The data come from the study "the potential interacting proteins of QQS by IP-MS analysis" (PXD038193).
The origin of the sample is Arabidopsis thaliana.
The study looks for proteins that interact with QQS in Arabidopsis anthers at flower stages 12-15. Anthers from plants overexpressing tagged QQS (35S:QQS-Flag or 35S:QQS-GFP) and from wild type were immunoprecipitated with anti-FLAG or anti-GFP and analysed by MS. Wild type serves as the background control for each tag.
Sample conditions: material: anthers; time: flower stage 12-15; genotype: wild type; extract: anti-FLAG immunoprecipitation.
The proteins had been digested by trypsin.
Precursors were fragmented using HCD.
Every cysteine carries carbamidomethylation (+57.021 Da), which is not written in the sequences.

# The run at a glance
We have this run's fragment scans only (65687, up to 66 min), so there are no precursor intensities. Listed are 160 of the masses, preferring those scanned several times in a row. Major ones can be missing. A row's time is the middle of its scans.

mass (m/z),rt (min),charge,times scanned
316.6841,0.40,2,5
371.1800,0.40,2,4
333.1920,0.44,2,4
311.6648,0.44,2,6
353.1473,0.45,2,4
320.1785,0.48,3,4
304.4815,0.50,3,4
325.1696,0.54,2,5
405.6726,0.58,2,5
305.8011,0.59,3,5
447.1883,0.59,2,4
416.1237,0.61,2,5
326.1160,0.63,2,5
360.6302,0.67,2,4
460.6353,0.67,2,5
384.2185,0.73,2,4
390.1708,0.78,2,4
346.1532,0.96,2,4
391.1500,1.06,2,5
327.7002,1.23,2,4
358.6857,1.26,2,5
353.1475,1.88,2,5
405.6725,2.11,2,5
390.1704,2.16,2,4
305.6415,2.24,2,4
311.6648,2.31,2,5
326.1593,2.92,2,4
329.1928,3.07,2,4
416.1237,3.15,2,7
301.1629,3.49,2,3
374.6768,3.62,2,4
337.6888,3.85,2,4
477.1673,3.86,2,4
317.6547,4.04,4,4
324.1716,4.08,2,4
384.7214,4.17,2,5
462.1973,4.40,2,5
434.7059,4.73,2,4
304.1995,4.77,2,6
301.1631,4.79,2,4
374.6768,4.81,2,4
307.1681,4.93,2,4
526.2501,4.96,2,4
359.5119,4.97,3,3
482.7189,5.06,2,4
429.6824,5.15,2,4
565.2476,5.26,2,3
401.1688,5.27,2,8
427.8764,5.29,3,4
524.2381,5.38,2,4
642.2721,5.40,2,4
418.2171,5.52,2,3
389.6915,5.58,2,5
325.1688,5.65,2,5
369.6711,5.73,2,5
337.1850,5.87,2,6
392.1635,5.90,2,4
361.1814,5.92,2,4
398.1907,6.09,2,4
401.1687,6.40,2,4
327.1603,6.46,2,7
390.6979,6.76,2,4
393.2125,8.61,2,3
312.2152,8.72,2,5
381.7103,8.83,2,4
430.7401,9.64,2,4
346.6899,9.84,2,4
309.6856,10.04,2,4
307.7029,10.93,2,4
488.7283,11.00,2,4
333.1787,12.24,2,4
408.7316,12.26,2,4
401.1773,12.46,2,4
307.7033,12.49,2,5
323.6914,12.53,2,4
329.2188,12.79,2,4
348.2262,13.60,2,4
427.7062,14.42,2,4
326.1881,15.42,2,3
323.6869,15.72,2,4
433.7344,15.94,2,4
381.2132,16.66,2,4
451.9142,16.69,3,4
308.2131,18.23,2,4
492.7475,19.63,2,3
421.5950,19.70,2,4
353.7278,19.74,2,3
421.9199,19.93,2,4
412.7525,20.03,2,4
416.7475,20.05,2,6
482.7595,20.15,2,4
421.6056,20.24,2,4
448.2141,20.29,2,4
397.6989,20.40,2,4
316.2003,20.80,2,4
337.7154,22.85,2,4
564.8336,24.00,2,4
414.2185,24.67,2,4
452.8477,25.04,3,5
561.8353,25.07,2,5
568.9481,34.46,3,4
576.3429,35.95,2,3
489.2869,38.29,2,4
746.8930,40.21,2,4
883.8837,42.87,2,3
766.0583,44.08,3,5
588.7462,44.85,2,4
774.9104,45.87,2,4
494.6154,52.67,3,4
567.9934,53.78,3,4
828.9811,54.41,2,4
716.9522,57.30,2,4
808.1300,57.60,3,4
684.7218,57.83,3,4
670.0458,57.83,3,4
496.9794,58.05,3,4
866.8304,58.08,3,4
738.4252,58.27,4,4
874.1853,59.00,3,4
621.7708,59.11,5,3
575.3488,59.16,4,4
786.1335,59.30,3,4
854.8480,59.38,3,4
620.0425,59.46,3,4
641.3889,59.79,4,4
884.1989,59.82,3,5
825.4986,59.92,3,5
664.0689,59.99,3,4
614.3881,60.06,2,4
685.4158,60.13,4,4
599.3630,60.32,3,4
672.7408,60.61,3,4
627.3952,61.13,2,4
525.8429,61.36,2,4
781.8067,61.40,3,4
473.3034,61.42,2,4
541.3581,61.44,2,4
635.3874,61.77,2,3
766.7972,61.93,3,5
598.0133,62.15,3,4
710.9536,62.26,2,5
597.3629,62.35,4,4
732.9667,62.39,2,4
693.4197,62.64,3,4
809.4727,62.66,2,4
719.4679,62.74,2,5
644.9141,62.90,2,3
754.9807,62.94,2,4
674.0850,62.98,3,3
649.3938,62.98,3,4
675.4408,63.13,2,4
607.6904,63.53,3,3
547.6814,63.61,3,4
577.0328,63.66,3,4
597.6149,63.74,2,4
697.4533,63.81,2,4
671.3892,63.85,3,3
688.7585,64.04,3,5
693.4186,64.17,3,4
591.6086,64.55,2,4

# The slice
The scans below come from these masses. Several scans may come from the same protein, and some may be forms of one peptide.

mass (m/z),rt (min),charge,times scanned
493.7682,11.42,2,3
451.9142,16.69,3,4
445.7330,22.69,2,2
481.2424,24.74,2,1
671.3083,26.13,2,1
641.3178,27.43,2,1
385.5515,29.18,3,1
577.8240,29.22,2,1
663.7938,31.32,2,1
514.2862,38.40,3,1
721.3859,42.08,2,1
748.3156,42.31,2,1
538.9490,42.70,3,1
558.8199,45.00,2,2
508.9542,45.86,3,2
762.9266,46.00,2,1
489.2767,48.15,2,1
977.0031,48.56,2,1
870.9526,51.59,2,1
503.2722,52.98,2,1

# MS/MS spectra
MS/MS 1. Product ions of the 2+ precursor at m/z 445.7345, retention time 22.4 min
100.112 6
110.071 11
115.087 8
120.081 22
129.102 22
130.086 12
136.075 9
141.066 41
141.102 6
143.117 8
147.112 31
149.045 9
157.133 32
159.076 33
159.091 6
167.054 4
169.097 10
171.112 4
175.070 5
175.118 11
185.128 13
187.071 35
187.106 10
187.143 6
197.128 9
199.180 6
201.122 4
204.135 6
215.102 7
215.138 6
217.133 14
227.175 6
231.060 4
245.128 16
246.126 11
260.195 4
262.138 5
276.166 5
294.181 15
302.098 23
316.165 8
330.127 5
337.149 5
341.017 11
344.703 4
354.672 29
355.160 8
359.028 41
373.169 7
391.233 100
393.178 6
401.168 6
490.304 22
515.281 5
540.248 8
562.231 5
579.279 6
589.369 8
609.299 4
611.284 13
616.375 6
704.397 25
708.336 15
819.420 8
Call: ADDVVPFK
Confidence: confident, 99%
Runners-up: -
Protein: Phospholipase/carboxylesterase/thioesterase domain-containing protein (C24_LOCUS22692, A0A5S9Y6D6)
Peaks accounted for: 120.081 [immonium F] | 129.102 [y(1)-H2O] | 130.086 [y(1)-NH3] | 147.112 [y(1)] | 159.076 [a(2)] | 187.071 [b(2)] | 187.106 [int DV-CO] | 197.128 [int VP] | 215.102 [int DV] | 217.133 [int PF-CO] | 231.060 [int DD] | 245.128 [int PF] | 294.181 [y(2)] | 302.098 [b(3)] | 330.127 [int DDV] | 373.169 [a(4)] | 391.233 [y(3)] | 401.168 [b(4)] | 490.304 [y(4)] | 579.279 [b(6)-H2O] | 589.369 [y(5)] | 704.397 [y(6)] | 819.420 [y(7)]

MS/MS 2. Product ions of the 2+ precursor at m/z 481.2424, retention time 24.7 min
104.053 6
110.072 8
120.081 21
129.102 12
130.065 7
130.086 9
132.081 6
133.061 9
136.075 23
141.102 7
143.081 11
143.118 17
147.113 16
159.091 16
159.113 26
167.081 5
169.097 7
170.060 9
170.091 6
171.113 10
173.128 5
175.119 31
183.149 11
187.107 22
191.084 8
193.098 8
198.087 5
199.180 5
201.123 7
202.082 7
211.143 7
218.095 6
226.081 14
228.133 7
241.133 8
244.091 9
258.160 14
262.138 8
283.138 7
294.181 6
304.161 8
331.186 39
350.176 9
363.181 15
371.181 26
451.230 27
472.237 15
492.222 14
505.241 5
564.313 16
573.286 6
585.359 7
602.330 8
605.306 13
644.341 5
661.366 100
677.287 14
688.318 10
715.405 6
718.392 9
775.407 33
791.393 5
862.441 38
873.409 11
Call: QDILEGMR
Confidence: fairly confident, 90%
Runners-up: -
Protein: Trafficking protein particle complex II-specific subunit 130 homolog (TRS130, F4K0C4)
Peaks accounted for: 104.053 [immonium M] | 175.119 [y(1)] | 226.081 [b(2)-H2O] | 244.091 [b(2)] | 363.181 [y(3)] | 472.237 [precursor-H2O++] | 492.222 [y(4)] | 605.306 [y(5)] | 718.392 [y(6)]

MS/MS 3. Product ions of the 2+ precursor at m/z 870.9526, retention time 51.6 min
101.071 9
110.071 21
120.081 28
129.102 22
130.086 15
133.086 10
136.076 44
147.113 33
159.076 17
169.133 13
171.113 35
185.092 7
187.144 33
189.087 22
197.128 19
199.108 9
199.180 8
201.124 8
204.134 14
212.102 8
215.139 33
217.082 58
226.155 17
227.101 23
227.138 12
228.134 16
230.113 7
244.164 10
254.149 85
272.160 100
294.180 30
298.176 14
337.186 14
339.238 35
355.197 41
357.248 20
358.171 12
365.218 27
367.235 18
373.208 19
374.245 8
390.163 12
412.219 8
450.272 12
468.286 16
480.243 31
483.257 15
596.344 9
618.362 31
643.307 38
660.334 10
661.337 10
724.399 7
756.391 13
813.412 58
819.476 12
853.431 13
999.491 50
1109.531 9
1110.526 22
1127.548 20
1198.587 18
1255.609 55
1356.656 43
Call: IGTLTGAQWGLYDAFK
Confidence: confident, 99%
Runners-up: -
Protein: Mitochondrial phosphate carrier protein 3, mitochondrial (MPT3, Q9FMU6)
Peaks accounted for: 101.071 [immonium Q] | 120.081 [immonium F] | 129.102 [y(1)-H2O] | 130.086 [y(1)-NH3] | 136.076 [immonium Y] | 147.113 [y(1)] | 159.076 [int GT] | 171.113 [b(2)] | 187.144 [int TL-CO] | 197.128 [int TL-H2O] | 212.102 [int TGA-H2O] | 215.139 [int TL] | 230.113 [int TGA] | 244.164 [a(3)] | 254.149 [b(3)-H2O] | 272.160 [b(3)] | 294.180 [y(2)] | 358.171 [int TGAQ] | 365.218 [y(3)] | 367.235 [b(4)-H2O] | 373.208 [int GTLT] | 480.243 [y(4)] | 596.344 [b(7)-H2O] | 643.307 [y(5)] | 724.399 [b(8)-H2O] | 756.391 [y(6)] | 813.412 [y(7)] | 999.491 [y(8)] | 1109.531 [y(9)-H2O] | 1110.526 [y(9)-NH3] | 1127.548 [y(9)] | 1198.587 [y(10)] | 1255.609 [y(11)] | 1356.656 [y(12)]

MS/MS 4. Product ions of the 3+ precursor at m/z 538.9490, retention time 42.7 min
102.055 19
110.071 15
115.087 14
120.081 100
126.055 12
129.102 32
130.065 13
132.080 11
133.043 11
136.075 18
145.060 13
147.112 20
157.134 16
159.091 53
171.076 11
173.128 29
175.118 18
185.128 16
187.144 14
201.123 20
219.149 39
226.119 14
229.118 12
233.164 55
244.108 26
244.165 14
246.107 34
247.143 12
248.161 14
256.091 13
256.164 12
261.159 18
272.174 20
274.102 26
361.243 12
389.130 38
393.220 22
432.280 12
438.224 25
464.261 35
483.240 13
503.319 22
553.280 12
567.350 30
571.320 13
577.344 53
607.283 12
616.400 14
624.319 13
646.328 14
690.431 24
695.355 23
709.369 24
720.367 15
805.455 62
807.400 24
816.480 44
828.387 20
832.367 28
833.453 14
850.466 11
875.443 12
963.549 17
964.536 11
Call: HGVVLDGEIAAVCFK
Confidence: fairly confident, 90%
Runners-up: -
Protein: Trafficking protein particle complex II-specific subunit 130 homolog (TRS130, F4K0C4)
Peaks accounted for: 102.055 [immonium E] | 110.071 [immonium H] | 120.081 [immonium F] | 129.102 [y(1)-H2O] | 133.043 [immonium C(cam)] | 147.112 [y(1)] | 393.220 [b(4)] | 553.280 [y(4)] | 624.319 [y(5)] | 695.355 [y(6)] | 807.400 [b(8)]
Likely interfering peptide: FVTHIDDPAIAALTK, 3+, precursor 537.96. Ions: 247.143 [b(2)] | 248.161 [y(2)] | 361.243 [y(3)] | 432.280 [y(4)] | 503.319 [y(5)] | 616.400 [y(6)] | 828.387 [b(7)]

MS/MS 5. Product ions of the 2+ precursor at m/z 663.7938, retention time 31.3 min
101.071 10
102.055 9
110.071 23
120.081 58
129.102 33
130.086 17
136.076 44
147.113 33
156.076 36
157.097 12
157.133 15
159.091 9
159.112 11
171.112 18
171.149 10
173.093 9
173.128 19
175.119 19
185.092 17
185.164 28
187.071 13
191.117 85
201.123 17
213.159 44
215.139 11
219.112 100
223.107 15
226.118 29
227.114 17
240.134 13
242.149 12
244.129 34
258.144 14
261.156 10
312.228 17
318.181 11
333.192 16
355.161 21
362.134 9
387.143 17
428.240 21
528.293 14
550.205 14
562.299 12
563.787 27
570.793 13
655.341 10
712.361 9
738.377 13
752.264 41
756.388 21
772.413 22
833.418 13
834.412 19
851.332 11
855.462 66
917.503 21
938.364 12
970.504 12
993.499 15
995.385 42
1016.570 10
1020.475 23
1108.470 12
Call: AFLGSVSDYCAH
Confidence: confident, 99%
Runners-up: -
Protein: AT3G11930 protein (At3g11930, B9DG73)
Peaks accounted for: 110.071 [immonium H] | 120.081 [immonium F] | 136.076 [immonium Y] | 156.076 [y(1)] | 191.117 [a(2)] | 219.112 [b(2)] | 226.118 [int GSV-H2O] | 227.114 [y(2)] | 240.134 [int LGS-H2O] | 244.129 [int GSV] | 258.144 [int LGS] | 318.181 [int FLG] | 387.143 [y(3)] | 550.205 [y(4)] | 752.264 [y(6)] | 851.332 [y(7)] | 938.364 [y(8)] | 995.385 [y(9)] | 1108.470 [y(10)]

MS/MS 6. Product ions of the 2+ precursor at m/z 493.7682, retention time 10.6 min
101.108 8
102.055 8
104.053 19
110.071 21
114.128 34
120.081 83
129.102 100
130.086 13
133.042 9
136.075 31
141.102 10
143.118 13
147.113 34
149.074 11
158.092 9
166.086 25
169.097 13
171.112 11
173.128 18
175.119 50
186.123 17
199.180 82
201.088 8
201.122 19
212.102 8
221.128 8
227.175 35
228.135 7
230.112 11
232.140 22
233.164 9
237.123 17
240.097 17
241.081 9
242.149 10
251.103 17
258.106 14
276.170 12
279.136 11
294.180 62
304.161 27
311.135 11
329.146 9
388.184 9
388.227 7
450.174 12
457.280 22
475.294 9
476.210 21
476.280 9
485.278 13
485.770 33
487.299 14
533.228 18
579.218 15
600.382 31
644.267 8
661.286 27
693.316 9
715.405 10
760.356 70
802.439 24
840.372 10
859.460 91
Call: LIVQNDER
Confidence: fairly confident, 90%
Runners-up: -
Protein: Trafficking protein particle complex II-specific subunit 130 homolog (TRS130, F4K0C4)
Peaks accounted for: 102.055 [immonium E] | 158.092 [y(1)-NH3] | 175.119 [y(1)] | 199.180 [a(2)] | 227.175 [b(2)] | 304.161 [y(2)] | 533.228 [y(4)] | 644.267 [y(5)-NH3] | 661.286 [y(5)] | 760.356 [y(6)]

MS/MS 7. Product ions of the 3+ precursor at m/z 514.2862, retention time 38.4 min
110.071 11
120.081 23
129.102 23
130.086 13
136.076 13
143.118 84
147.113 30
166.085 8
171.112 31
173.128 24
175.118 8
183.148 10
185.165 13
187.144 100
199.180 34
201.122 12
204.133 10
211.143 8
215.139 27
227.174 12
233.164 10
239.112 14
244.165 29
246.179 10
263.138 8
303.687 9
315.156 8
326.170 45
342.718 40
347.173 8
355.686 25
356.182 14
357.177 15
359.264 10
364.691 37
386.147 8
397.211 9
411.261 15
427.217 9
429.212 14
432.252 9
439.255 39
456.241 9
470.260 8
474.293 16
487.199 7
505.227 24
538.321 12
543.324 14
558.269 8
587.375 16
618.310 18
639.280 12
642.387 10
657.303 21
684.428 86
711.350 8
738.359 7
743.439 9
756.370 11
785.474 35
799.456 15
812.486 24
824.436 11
Call: GLTHM[+15.9949]TVTPLDLVK
Confidence: confident, 99%
Runners-up: -
Protein: Mitochondrial phosphate carrier protein 3, mitochondrial (MPT3, Q9FMU6)
Peaks accounted for: 110.071 [immonium H] | 129.102 [y(1)-H2O] | 130.086 [y(1)-NH3] | 143.118 [a(2)] | 147.113 [y(1)] | 171.112 [b(2)] | 244.165 [a(3)] | 246.179 [y(2)] | 326.170 [int PLD] | 342.718 [y(6)++] | 359.264 [y(3)] | 386.147 [int THM[+15.9949]] | 411.261 [int VTPL] | 427.217 [int TPLD] | 429.212 [b(8)++] | 439.255 [int PLDL] | 474.293 [y(4)] | 487.199 [int THM[+15.9949]T] | 538.321 [int PLDLV] | 587.375 [y(5)] | 657.303 [b(6)] | 684.428 [y(6)] | 738.359 [b(7)-H2O] | 756.370 [b(7)] | 785.474 [y(7)]

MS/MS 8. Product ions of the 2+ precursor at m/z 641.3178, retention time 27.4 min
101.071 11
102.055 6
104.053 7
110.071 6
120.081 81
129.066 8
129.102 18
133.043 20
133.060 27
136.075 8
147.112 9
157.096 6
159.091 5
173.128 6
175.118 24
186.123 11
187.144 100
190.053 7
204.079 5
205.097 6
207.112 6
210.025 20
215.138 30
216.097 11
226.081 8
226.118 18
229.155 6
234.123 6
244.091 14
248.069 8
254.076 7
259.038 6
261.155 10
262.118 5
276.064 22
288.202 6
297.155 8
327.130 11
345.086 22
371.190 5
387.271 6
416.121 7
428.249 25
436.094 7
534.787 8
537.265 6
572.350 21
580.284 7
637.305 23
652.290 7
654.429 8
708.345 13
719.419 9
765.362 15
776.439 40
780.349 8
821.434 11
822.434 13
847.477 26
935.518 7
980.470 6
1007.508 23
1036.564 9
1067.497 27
Call: TLSSIQDFENK
Confidence: confident, 99%
Runners-up: -
Protein: Trafficking protein particle complex II-specific subunit 130 homolog (TRS130, F4K0C4)
Peaks accounted for: 101.071 [immonium Q] | 102.055 [immonium E] | 120.081 [immonium F] | 129.102 [y(1)-H2O] | 147.112 [y(1)] | 187.144 [a(2)] | 215.138 [b(2)] | 261.155 [y(2)] | 371.190 [b(4)-H2O] | 537.265 [y(4)] | 652.290 [y(5)] | 780.349 [y(6)] | 980.470 [y(8)] | 1067.497 [y(9)]
Likely interfering peptide: DCCAGFGQVIR, 2+, precursor 641.79. Ions: 175.118 [y(1)] | 276.064 [b(2)] | 288.202 [y(2)] | 387.271 [y(3)] | 436.094 [b(3)] | 572.350 [y(5)] | 719.419 [y(6)] | 776.439 [y(7)] | 847.477 [y(8)] | 1007.508 [y(9)]

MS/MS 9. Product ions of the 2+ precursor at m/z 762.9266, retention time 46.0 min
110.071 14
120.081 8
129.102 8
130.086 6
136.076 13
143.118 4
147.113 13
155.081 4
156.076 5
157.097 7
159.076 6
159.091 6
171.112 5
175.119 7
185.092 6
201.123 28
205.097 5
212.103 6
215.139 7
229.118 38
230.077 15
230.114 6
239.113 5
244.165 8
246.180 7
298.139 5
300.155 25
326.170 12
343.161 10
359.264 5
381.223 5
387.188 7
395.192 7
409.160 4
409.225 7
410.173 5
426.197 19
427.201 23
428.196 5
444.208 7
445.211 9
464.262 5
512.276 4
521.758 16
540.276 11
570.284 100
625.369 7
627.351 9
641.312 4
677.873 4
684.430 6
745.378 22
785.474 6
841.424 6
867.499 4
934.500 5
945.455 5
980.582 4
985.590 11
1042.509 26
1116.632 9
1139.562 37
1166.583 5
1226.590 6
Compared with scan 7, this peptide measures about 16.00 Da lighter. Recurring here: scan 7's b(2), y(1), y(2), y(3), y(6) and y(7). Shifted by that mass: that scan's b(6) to 641.312.
Call: GLTHMTVTPLDLVK
Confidence: confident, 99%
Runners-up: -
Protein: Mitochondrial phosphate carrier protein 3, mitochondrial (MPT3, Q9FMU6)
Peaks accounted for: 110.071 [immonium H] | 129.102 [y(1)-H2O] | 130.086 [y(1)-NH3] | 143.118 [a(2)] | 147.113 [y(1)] | 171.112 [b(2)] | 244.165 [a(3)] | 246.180 [y(2)] | 359.264 [y(3)] | 381.223 [a(4)] | 409.225 [b(4)] | 627.351 [y(11)++] | 641.312 [b(6)] | 677.873 [y(12)++] | 684.430 [y(6)] | 785.474 [y(7)] | 841.424 [b(8)] | 985.590 [y(9)] | 1116.632 [y(10)] | 1166.583 [b(11)]

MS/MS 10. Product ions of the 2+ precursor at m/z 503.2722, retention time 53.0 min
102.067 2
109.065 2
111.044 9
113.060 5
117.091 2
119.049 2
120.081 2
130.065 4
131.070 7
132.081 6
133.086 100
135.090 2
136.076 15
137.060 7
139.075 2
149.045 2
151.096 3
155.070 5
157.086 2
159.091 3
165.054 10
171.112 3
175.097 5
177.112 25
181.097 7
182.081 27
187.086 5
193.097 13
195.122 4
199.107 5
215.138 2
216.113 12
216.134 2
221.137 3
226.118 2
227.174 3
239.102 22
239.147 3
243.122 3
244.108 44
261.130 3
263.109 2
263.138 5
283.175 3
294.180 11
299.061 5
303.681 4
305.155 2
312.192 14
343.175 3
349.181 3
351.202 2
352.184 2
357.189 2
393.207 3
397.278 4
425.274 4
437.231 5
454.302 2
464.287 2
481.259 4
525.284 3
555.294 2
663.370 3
Call: GWVPTLLGY
Confidence: confident, 98%
Runners-up: -
Protein: Mitochondrial phosphate carrier protein 3, mitochondrial (MPT3, Q9FMU6)
Peaks accounted for: 136.076 [immonium Y] | 159.091 [immonium W] | 182.081 [y(1)] | 216.113 [a(2)] | 239.102 [y(2)] | 244.108 [b(2)] | 294.180 [int PTL-H2O] | 312.192 [int PTL] | 343.175 [b(3)] | 352.184 [y(3)] | 425.274 [int PTLL] | 663.370 [y(6)]

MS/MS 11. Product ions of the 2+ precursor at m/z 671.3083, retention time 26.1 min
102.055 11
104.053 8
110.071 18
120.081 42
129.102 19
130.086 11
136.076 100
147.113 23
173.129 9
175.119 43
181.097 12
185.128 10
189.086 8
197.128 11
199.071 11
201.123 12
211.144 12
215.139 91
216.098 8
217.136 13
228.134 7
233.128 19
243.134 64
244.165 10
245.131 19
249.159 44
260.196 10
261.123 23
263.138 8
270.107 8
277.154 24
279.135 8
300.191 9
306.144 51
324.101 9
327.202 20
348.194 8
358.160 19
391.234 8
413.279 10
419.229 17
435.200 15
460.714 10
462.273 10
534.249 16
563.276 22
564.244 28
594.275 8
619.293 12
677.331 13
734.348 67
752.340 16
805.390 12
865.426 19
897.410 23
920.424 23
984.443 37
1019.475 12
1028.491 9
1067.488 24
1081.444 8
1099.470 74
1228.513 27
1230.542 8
Call: IEDSYGIEMER
Confidence: fairly confident, 90%
Runners-up: -
Protein: Trafficking protein particle complex II-specific subunit 130 homolog (TRS130, F4K0C4)
Peaks accounted for: 102.055 [immonium E] | 104.053 [immonium M] | 136.076 [immonium Y] | 175.119 [y(1)] | 215.139 [a(2)] | 243.134 [b(2)] | 358.160 [b(3)] | 435.200 [y(3)] | 564.244 [y(4)] | 677.331 [y(5)] | 734.348 [y(6)] | 897.410 [y(7)] | 984.443 [y(8)] | 1099.470 [y(9)] | 1228.513 [y(10)]

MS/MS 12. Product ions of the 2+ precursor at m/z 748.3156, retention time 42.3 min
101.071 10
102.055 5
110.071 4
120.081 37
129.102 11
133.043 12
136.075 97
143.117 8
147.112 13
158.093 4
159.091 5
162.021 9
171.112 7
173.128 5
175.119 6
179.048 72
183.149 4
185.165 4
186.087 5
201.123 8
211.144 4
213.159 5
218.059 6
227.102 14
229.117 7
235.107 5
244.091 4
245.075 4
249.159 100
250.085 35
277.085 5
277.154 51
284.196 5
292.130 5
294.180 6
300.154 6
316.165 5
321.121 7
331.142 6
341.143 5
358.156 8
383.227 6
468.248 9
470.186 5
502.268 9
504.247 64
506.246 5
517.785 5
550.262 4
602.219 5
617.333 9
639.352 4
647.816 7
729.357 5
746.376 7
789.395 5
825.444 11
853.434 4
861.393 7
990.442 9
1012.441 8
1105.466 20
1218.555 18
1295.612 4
Call: GIEM[+15.9949]YSPAFYAAC
Confidence: confident, 98%
Runners-up: -
Protein: Mitochondrial phosphate carrier protein 3, mitochondrial (MPT3, Q9FMU6)
Peaks accounted for: 102.055 [immonium E] | 120.081 [immonium F] | 133.043 [immonium C(cam)] | 136.075 [immonium Y] | 143.117 [a(2)] | 171.112 [b(2)] | 179.048 [y(1)] | 250.085 [y(2)] | 300.154 [b(3)] | 316.165 [int PAF] | 321.121 [y(3)] | 550.262 [int PAFYA] | 1012.441 [b(9)]

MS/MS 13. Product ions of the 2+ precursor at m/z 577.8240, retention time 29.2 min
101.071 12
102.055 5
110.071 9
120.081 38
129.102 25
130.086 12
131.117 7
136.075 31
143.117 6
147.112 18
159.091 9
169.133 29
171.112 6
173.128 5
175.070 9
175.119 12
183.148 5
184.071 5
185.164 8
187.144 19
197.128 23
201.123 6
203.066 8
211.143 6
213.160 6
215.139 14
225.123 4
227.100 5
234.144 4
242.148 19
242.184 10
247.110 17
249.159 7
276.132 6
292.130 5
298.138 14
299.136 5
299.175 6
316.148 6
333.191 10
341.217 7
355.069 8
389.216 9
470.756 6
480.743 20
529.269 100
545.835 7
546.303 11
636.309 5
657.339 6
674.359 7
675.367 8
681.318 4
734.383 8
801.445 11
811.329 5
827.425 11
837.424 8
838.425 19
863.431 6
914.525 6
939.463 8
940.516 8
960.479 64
Call: LTISDHDLLK
Confidence: fairly confident, 90%
Runners-up: -
Protein: Trafficking protein particle complex II-specific subunit 130 homolog (TRS130, F4K0C4)
Peaks accounted for: 110.071 [immonium H] | 129.102 [y(1)-H2O] | 130.086 [y(1)-NH3] | 147.112 [y(1)] | 187.144 [a(2)] | 197.128 [b(2)-H2O] | 215.139 [b(2)] | 242.184 [y(2)-H2O] | 470.756 [y(8)++] | 827.425 [y(7)] | 940.516 [y(8)]
Likely interfering peptide: DSLYQGGVWK, 2+, precursor 576.79. Ions: 203.066 [b(2)] | 316.148 [b(3)] | 333.191 [y(2)] | 546.303 [y(5)] | 674.359 [y(6)] | 837.424 [y(7)]

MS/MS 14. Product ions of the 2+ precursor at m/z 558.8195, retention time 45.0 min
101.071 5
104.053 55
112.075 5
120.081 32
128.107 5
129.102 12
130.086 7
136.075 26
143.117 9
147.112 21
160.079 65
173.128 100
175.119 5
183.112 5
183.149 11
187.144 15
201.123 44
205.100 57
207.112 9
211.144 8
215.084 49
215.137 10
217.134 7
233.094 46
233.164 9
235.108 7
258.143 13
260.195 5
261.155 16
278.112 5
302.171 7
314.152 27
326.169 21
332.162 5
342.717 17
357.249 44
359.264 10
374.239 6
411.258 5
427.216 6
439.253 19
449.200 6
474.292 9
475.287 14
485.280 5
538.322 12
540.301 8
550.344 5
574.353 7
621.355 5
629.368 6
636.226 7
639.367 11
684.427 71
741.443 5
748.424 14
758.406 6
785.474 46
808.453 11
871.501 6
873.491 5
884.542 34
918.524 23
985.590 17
Against scan 9, the neutral mass is about 408.21 Da lighter. The peaks in common include scan 9's y(1), y(3), y(6), y(7) and y(9). Moved by the same mass: that scan's b(6) to 233.094 (b(2) here).
Call: MTVTPLDLVK
Confidence: confident, 99%
Runners-up: -
Protein: Mitochondrial phosphate carrier protein 3, mitochondrial (MPT3, Q9FMU6)
Peaks accounted for: 104.053 [immonium M] | 129.102 [y(1)-H2O] | 130.086 [y(1)-NH3] | 147.112 [y(1)] | 173.128 [int TV-CO] | 183.112 [int TV-H2O] | 183.149 [int PL-CO] | 201.123 [int TV] | 205.100 [a(2)] | 211.144 [int PL] | 215.084 [b(2)-H2O] | 233.094 [b(2)] | 302.171 [int TVT] | 314.152 [b(3)-H2O] | 326.169 [int PLD] | 332.162 [b(3)] | 342.717 [y(6)++] | 359.264 [y(3)] | 411.258 [int VTPL] | 427.216 [int TPLD] | 439.253 [int PLDL] | 474.292 [y(4)] | 538.322 [int PLDLV] | 684.427 [y(6)] | 785.474 [y(7)] | 884.542 [y(8)] | 985.590 [y(9)]

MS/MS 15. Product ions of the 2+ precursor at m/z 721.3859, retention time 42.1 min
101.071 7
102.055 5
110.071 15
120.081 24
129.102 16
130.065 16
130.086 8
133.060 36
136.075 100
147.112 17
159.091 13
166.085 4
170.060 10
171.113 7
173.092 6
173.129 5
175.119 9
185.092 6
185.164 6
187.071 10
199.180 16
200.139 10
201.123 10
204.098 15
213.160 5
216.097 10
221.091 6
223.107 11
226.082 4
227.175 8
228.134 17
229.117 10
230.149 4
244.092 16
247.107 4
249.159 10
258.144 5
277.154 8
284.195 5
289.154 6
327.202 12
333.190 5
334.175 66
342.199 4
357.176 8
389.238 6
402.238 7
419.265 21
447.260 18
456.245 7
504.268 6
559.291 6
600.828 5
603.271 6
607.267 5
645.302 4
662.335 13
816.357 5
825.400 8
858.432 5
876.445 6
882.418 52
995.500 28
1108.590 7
Call: LGYLIGYGTDIEK
Confidence: confident, 99%
Runners-up: -
Protein: Trafficking protein particle complex II-specific subunit 130 homolog (TRS130, F4K0C4)
Peaks accounted for: 102.055 [immonium E] | 129.102 [y(1)-H2O] | 130.086 [y(1)-NH3] | 136.075 [immonium Y] | 147.112 [y(1)] | 171.113 [b(2)] | 199.180 [int LI-CO] | 201.123 [int DI-CO] | 221.091 [int GY] | 227.175 [int LI] | 229.117 [int DI] | 249.159 [int YL-CO] | 258.144 [y(2)-H2O] | 277.154 [int YL] | 284.195 [int LIG] | 334.175 [b(3)] | 389.238 [y(3)] | 419.265 [a(4)] | 447.260 [b(4)] | 504.268 [y(4)] | 645.302 [y(6)-NH3] | 662.335 [y(6)] | 825.400 [y(7)] | 882.418 [y(8)] | 995.500 [y(9)] | 1108.590 [y(10)]

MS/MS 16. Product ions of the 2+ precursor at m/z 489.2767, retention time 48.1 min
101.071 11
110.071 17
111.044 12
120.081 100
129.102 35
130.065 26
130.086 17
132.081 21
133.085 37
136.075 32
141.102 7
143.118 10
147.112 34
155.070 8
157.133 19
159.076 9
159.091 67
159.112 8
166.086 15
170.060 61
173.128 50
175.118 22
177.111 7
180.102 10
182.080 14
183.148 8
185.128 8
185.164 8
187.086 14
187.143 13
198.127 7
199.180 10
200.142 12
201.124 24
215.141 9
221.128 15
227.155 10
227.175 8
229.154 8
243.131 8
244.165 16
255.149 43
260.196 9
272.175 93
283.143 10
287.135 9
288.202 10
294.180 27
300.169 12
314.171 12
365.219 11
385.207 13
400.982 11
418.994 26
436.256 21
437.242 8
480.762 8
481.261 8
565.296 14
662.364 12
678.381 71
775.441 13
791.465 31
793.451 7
Call: WILEAAFK
Confidence: confident, 99%
Runners-up: -
Protein: Small ribosomal subunit protein uS7m (RPS7, P92557)
Peaks accounted for: 120.081 [immonium F] | 129.102 [y(1)-H2O] | 130.086 [y(1)-NH3] | 147.112 [y(1)] | 159.091 [immonium W] | 272.175 [a(2)] | 294.180 [y(2)] | 300.169 [b(2)] | 314.171 [int LEA] | 365.219 [y(3)] | 385.207 [int LEAA] | 436.256 [y(4)] | 480.762 [precursor-NH3++] | 481.261 [precursor-NH3++ iso1] | 565.296 [y(5)] | 678.381 [y(6)] | 791.465 [y(7)]

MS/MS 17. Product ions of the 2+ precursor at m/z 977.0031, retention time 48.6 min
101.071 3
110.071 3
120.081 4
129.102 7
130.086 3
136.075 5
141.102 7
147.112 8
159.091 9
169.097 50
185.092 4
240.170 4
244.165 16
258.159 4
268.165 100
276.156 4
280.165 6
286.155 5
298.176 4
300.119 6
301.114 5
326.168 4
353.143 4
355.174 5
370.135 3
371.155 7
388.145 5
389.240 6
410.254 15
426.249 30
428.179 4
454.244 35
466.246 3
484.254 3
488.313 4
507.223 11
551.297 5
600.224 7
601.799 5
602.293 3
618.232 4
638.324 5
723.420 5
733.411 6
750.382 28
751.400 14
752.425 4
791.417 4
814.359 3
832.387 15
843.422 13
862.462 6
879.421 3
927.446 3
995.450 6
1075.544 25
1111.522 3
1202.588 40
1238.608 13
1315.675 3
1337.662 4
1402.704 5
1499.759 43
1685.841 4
Call: PAVWPSLPQDASSEVLEK
Confidence: confident, 99%
Runners-up: -
Protein: Trafficking protein particle complex II-specific subunit 130 homolog (TRS130, F4K0C4)
Peaks accounted for: 101.071 [immonium Q] | 129.102 [y(1)-H2O] | 130.086 [y(1)-NH3] | 141.102 [a(2)] | 147.112 [y(1)] | 159.091 [immonium W] | 169.097 [b(2)] | 185.092 [int PS] | 240.170 [a(3)] | 258.159 [int VW-CO] | 268.165 [b(3)] | 276.156 [y(2)] | 280.165 [int PSL-H2O] | 286.155 [int VW] | 298.176 [int PSL] | 389.240 [y(3)] | 426.249 [a(4)] | 454.244 [b(4)] | 484.254 [int WPSL] | 488.313 [y(4)] | 551.297 [b(5)] | 601.799 [y(11)++] | 638.324 [b(6)] | 733.411 [b(7)-H2O] | 750.382 [y(14)++] | 791.417 [y(7)] | 843.422 [y(15)++] | 1202.588 [y(11)] | 1315.675 [y(12)] | 1402.704 [y(13)] | 1499.759 [y(14)] | 1685.841 [y(15)]

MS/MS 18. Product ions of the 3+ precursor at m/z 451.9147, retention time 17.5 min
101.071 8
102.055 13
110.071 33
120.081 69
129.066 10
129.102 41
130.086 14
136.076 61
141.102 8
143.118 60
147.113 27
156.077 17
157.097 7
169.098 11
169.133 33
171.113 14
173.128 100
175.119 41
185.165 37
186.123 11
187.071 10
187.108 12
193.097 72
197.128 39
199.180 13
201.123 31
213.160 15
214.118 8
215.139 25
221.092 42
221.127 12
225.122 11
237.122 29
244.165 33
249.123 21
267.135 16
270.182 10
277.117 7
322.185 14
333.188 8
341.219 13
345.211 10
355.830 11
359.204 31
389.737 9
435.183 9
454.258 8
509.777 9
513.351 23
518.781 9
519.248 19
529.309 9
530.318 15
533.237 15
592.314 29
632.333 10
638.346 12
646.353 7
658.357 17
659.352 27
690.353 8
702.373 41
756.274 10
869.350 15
Call: GLFEEHQPLKR
Confidence: confident, 99%
Runners-up: -
Protein: Trafficking protein particle complex II-specific subunit 130 homolog (TRS130, F4K0C4)
Peaks accounted for: 101.071 [immonium Q] | 102.055 [immonium E] | 110.071 [immonium H] | 120.081 [immonium F] | 143.118 [a(2)] | 171.113 [b(2)] | 175.119 [y(1)] | 389.737 [y(6)++] | 454.258 [y(7)++] | 509.777 [y(8)-H2O++] | 513.351 [y(4)] | 518.781 [y(8)++] | 519.248 [int LFEE] | 592.314 [y(9)++]

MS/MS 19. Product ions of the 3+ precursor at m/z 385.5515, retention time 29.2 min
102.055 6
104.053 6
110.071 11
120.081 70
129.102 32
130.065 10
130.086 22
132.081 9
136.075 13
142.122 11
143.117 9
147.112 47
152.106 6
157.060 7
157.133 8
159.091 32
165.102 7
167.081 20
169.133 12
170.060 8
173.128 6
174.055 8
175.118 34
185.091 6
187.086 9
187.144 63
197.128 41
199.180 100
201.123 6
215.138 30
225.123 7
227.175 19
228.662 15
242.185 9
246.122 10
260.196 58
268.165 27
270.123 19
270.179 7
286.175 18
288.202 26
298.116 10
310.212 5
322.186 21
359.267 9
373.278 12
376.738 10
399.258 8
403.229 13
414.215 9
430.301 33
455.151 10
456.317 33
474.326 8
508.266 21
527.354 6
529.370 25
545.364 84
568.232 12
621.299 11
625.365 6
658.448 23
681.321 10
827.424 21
Same neutral mass as scan 13, in a different charge state and at about the same time. Recurring here: that scan's b(2), y(1) and y(7).
Call: LTISDHDLLK
Confidence: confident, 99%
Runners-up: -
Protein: Trafficking protein particle complex II-specific subunit 130 homolog (TRS130, F4K0C4)
Peaks accounted for: 110.071 [immonium H] | 129.102 [y(1)-H2O] | 130.086 [y(1)-NH3] | 147.112 [y(1)] | 187.144 [y(3)++] | 197.128 [b(2)-H2O] | 215.138 [b(2)] | 242.185 [y(2)-H2O] | 260.196 [y(2)] | 310.212 [b(3)-H2O] | 373.278 [y(3)] | 414.215 [y(7)++] | 455.151 [int SDHD] | 625.365 [y(5)] | 827.424 [y(7)]

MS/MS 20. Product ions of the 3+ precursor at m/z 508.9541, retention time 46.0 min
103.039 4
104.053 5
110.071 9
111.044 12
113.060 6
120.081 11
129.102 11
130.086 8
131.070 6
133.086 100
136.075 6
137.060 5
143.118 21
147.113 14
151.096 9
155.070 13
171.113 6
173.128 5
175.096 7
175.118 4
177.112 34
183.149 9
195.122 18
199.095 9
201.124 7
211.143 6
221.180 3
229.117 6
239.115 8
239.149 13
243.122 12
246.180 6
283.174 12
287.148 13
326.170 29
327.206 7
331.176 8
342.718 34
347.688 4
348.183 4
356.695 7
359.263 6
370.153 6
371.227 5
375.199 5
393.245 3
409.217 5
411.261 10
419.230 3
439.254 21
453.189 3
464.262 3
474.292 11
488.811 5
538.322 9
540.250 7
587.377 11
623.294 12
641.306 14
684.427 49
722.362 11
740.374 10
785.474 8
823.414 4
Same neutral mass as scan 9, in a different charge state and at about the same time. Recurring here: that scan's b(2), b(4), b(6), y(1), y(2), y(3), y(6) and y(7).
Call: GLTHMTVTPLDLVK
Confidence: confident, 99%
Runners-up: -
Protein: Mitochondrial phosphate carrier protein 3, mitochondrial (MPT3, Q9FMU6)
Peaks accounted for: 104.053 [immonium M] | 110.071 [immonium H] | 129.102 [y(1)-H2O] | 130.086 [y(1)-NH3] | 143.118 [a(2)] | 147.113 [y(1)] | 171.113 [b(2)] | 246.180 [y(2)] | 326.170 [int PLD] | 342.718 [y(6)++] | 359.263 [y(3)] | 370.153 [int THM] | 393.245 [y(7)++] | 409.217 [b(4)] | 411.261 [int VTPL] | 439.254 [int PLDL] | 474.292 [y(4)] | 538.322 [int PLDLV] | 587.377 [y(5)] | 623.294 [b(6)-H2O] | 641.306 [b(6)] | 684.427 [y(6)] | 722.362 [b(7)-H2O] | 740.374 [b(7)] | 785.474 [y(7)] | 823.414 [b(8)-H2O]

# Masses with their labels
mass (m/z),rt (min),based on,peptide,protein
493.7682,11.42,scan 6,LIVQNDER,TRS130
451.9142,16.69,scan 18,GLFEEHQPLKR,TRS130
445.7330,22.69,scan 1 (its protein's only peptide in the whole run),ADDVVPFK,Phospholipase/carboxylesterase/thioesterase domain-containing protein (A0A5S9Y6D6) (rests on one peptide)
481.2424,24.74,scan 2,QDILEGMR,TRS130
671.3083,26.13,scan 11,IEDSYGIEMER,TRS130
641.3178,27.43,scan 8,TLSSIQDFENK,TRS130
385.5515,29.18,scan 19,LTISDHDLLK,TRS130
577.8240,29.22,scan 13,LTISDHDLLK,TRS130
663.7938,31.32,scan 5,AFLGSVSDYCAH,AT3G11930 protein (B9DG73)
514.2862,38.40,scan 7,GLTHM[+15.9949]TVTPLDLVK,MPT3
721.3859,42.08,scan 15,LGYLIGYGTDIEK,TRS130
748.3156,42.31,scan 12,GIEM[+15.9949]YSPAFYAAC,MPT3
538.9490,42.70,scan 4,HGVVLDGEIAAVCFK,TRS130
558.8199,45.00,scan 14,MTVTPLDLVK,MPT3
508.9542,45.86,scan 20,GLTHMTVTPLDLVK,MPT3
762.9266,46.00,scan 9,GLTHMTVTPLDLVK,MPT3
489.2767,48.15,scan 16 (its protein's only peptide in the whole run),WILEAAFK,RPS7 (rests on one peptide)
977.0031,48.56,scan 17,PAVWPSLPQDASSEVLEK,TRS130
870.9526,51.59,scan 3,IGTLTGAQWGLYDAFK,MPT3
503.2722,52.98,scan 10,GWVPTLLGY,MPT3

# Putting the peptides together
- Scans 2, 4, 6, 8, 11, 13, 15, 17, 18 and 19: 9 peptides of Trafficking protein particle complex II-specific subunit 130 homolog (TRS130, F4K0C4). These scans cover residues 34-44, 113-120, 392-404, 420-437, 547-567, 587-601, 870-880 and 954-961 of its 1259 residues.
- Scans 3, 7, 9, 10, 12, 14 and 20: 5 peptides of Mitochondrial phosphate carrier protein 3, mitochondrial (MPT3, Q9FMU6). These scans cover residues 69-81, 90-103, 135-143 and 336-351 of its 375 residues.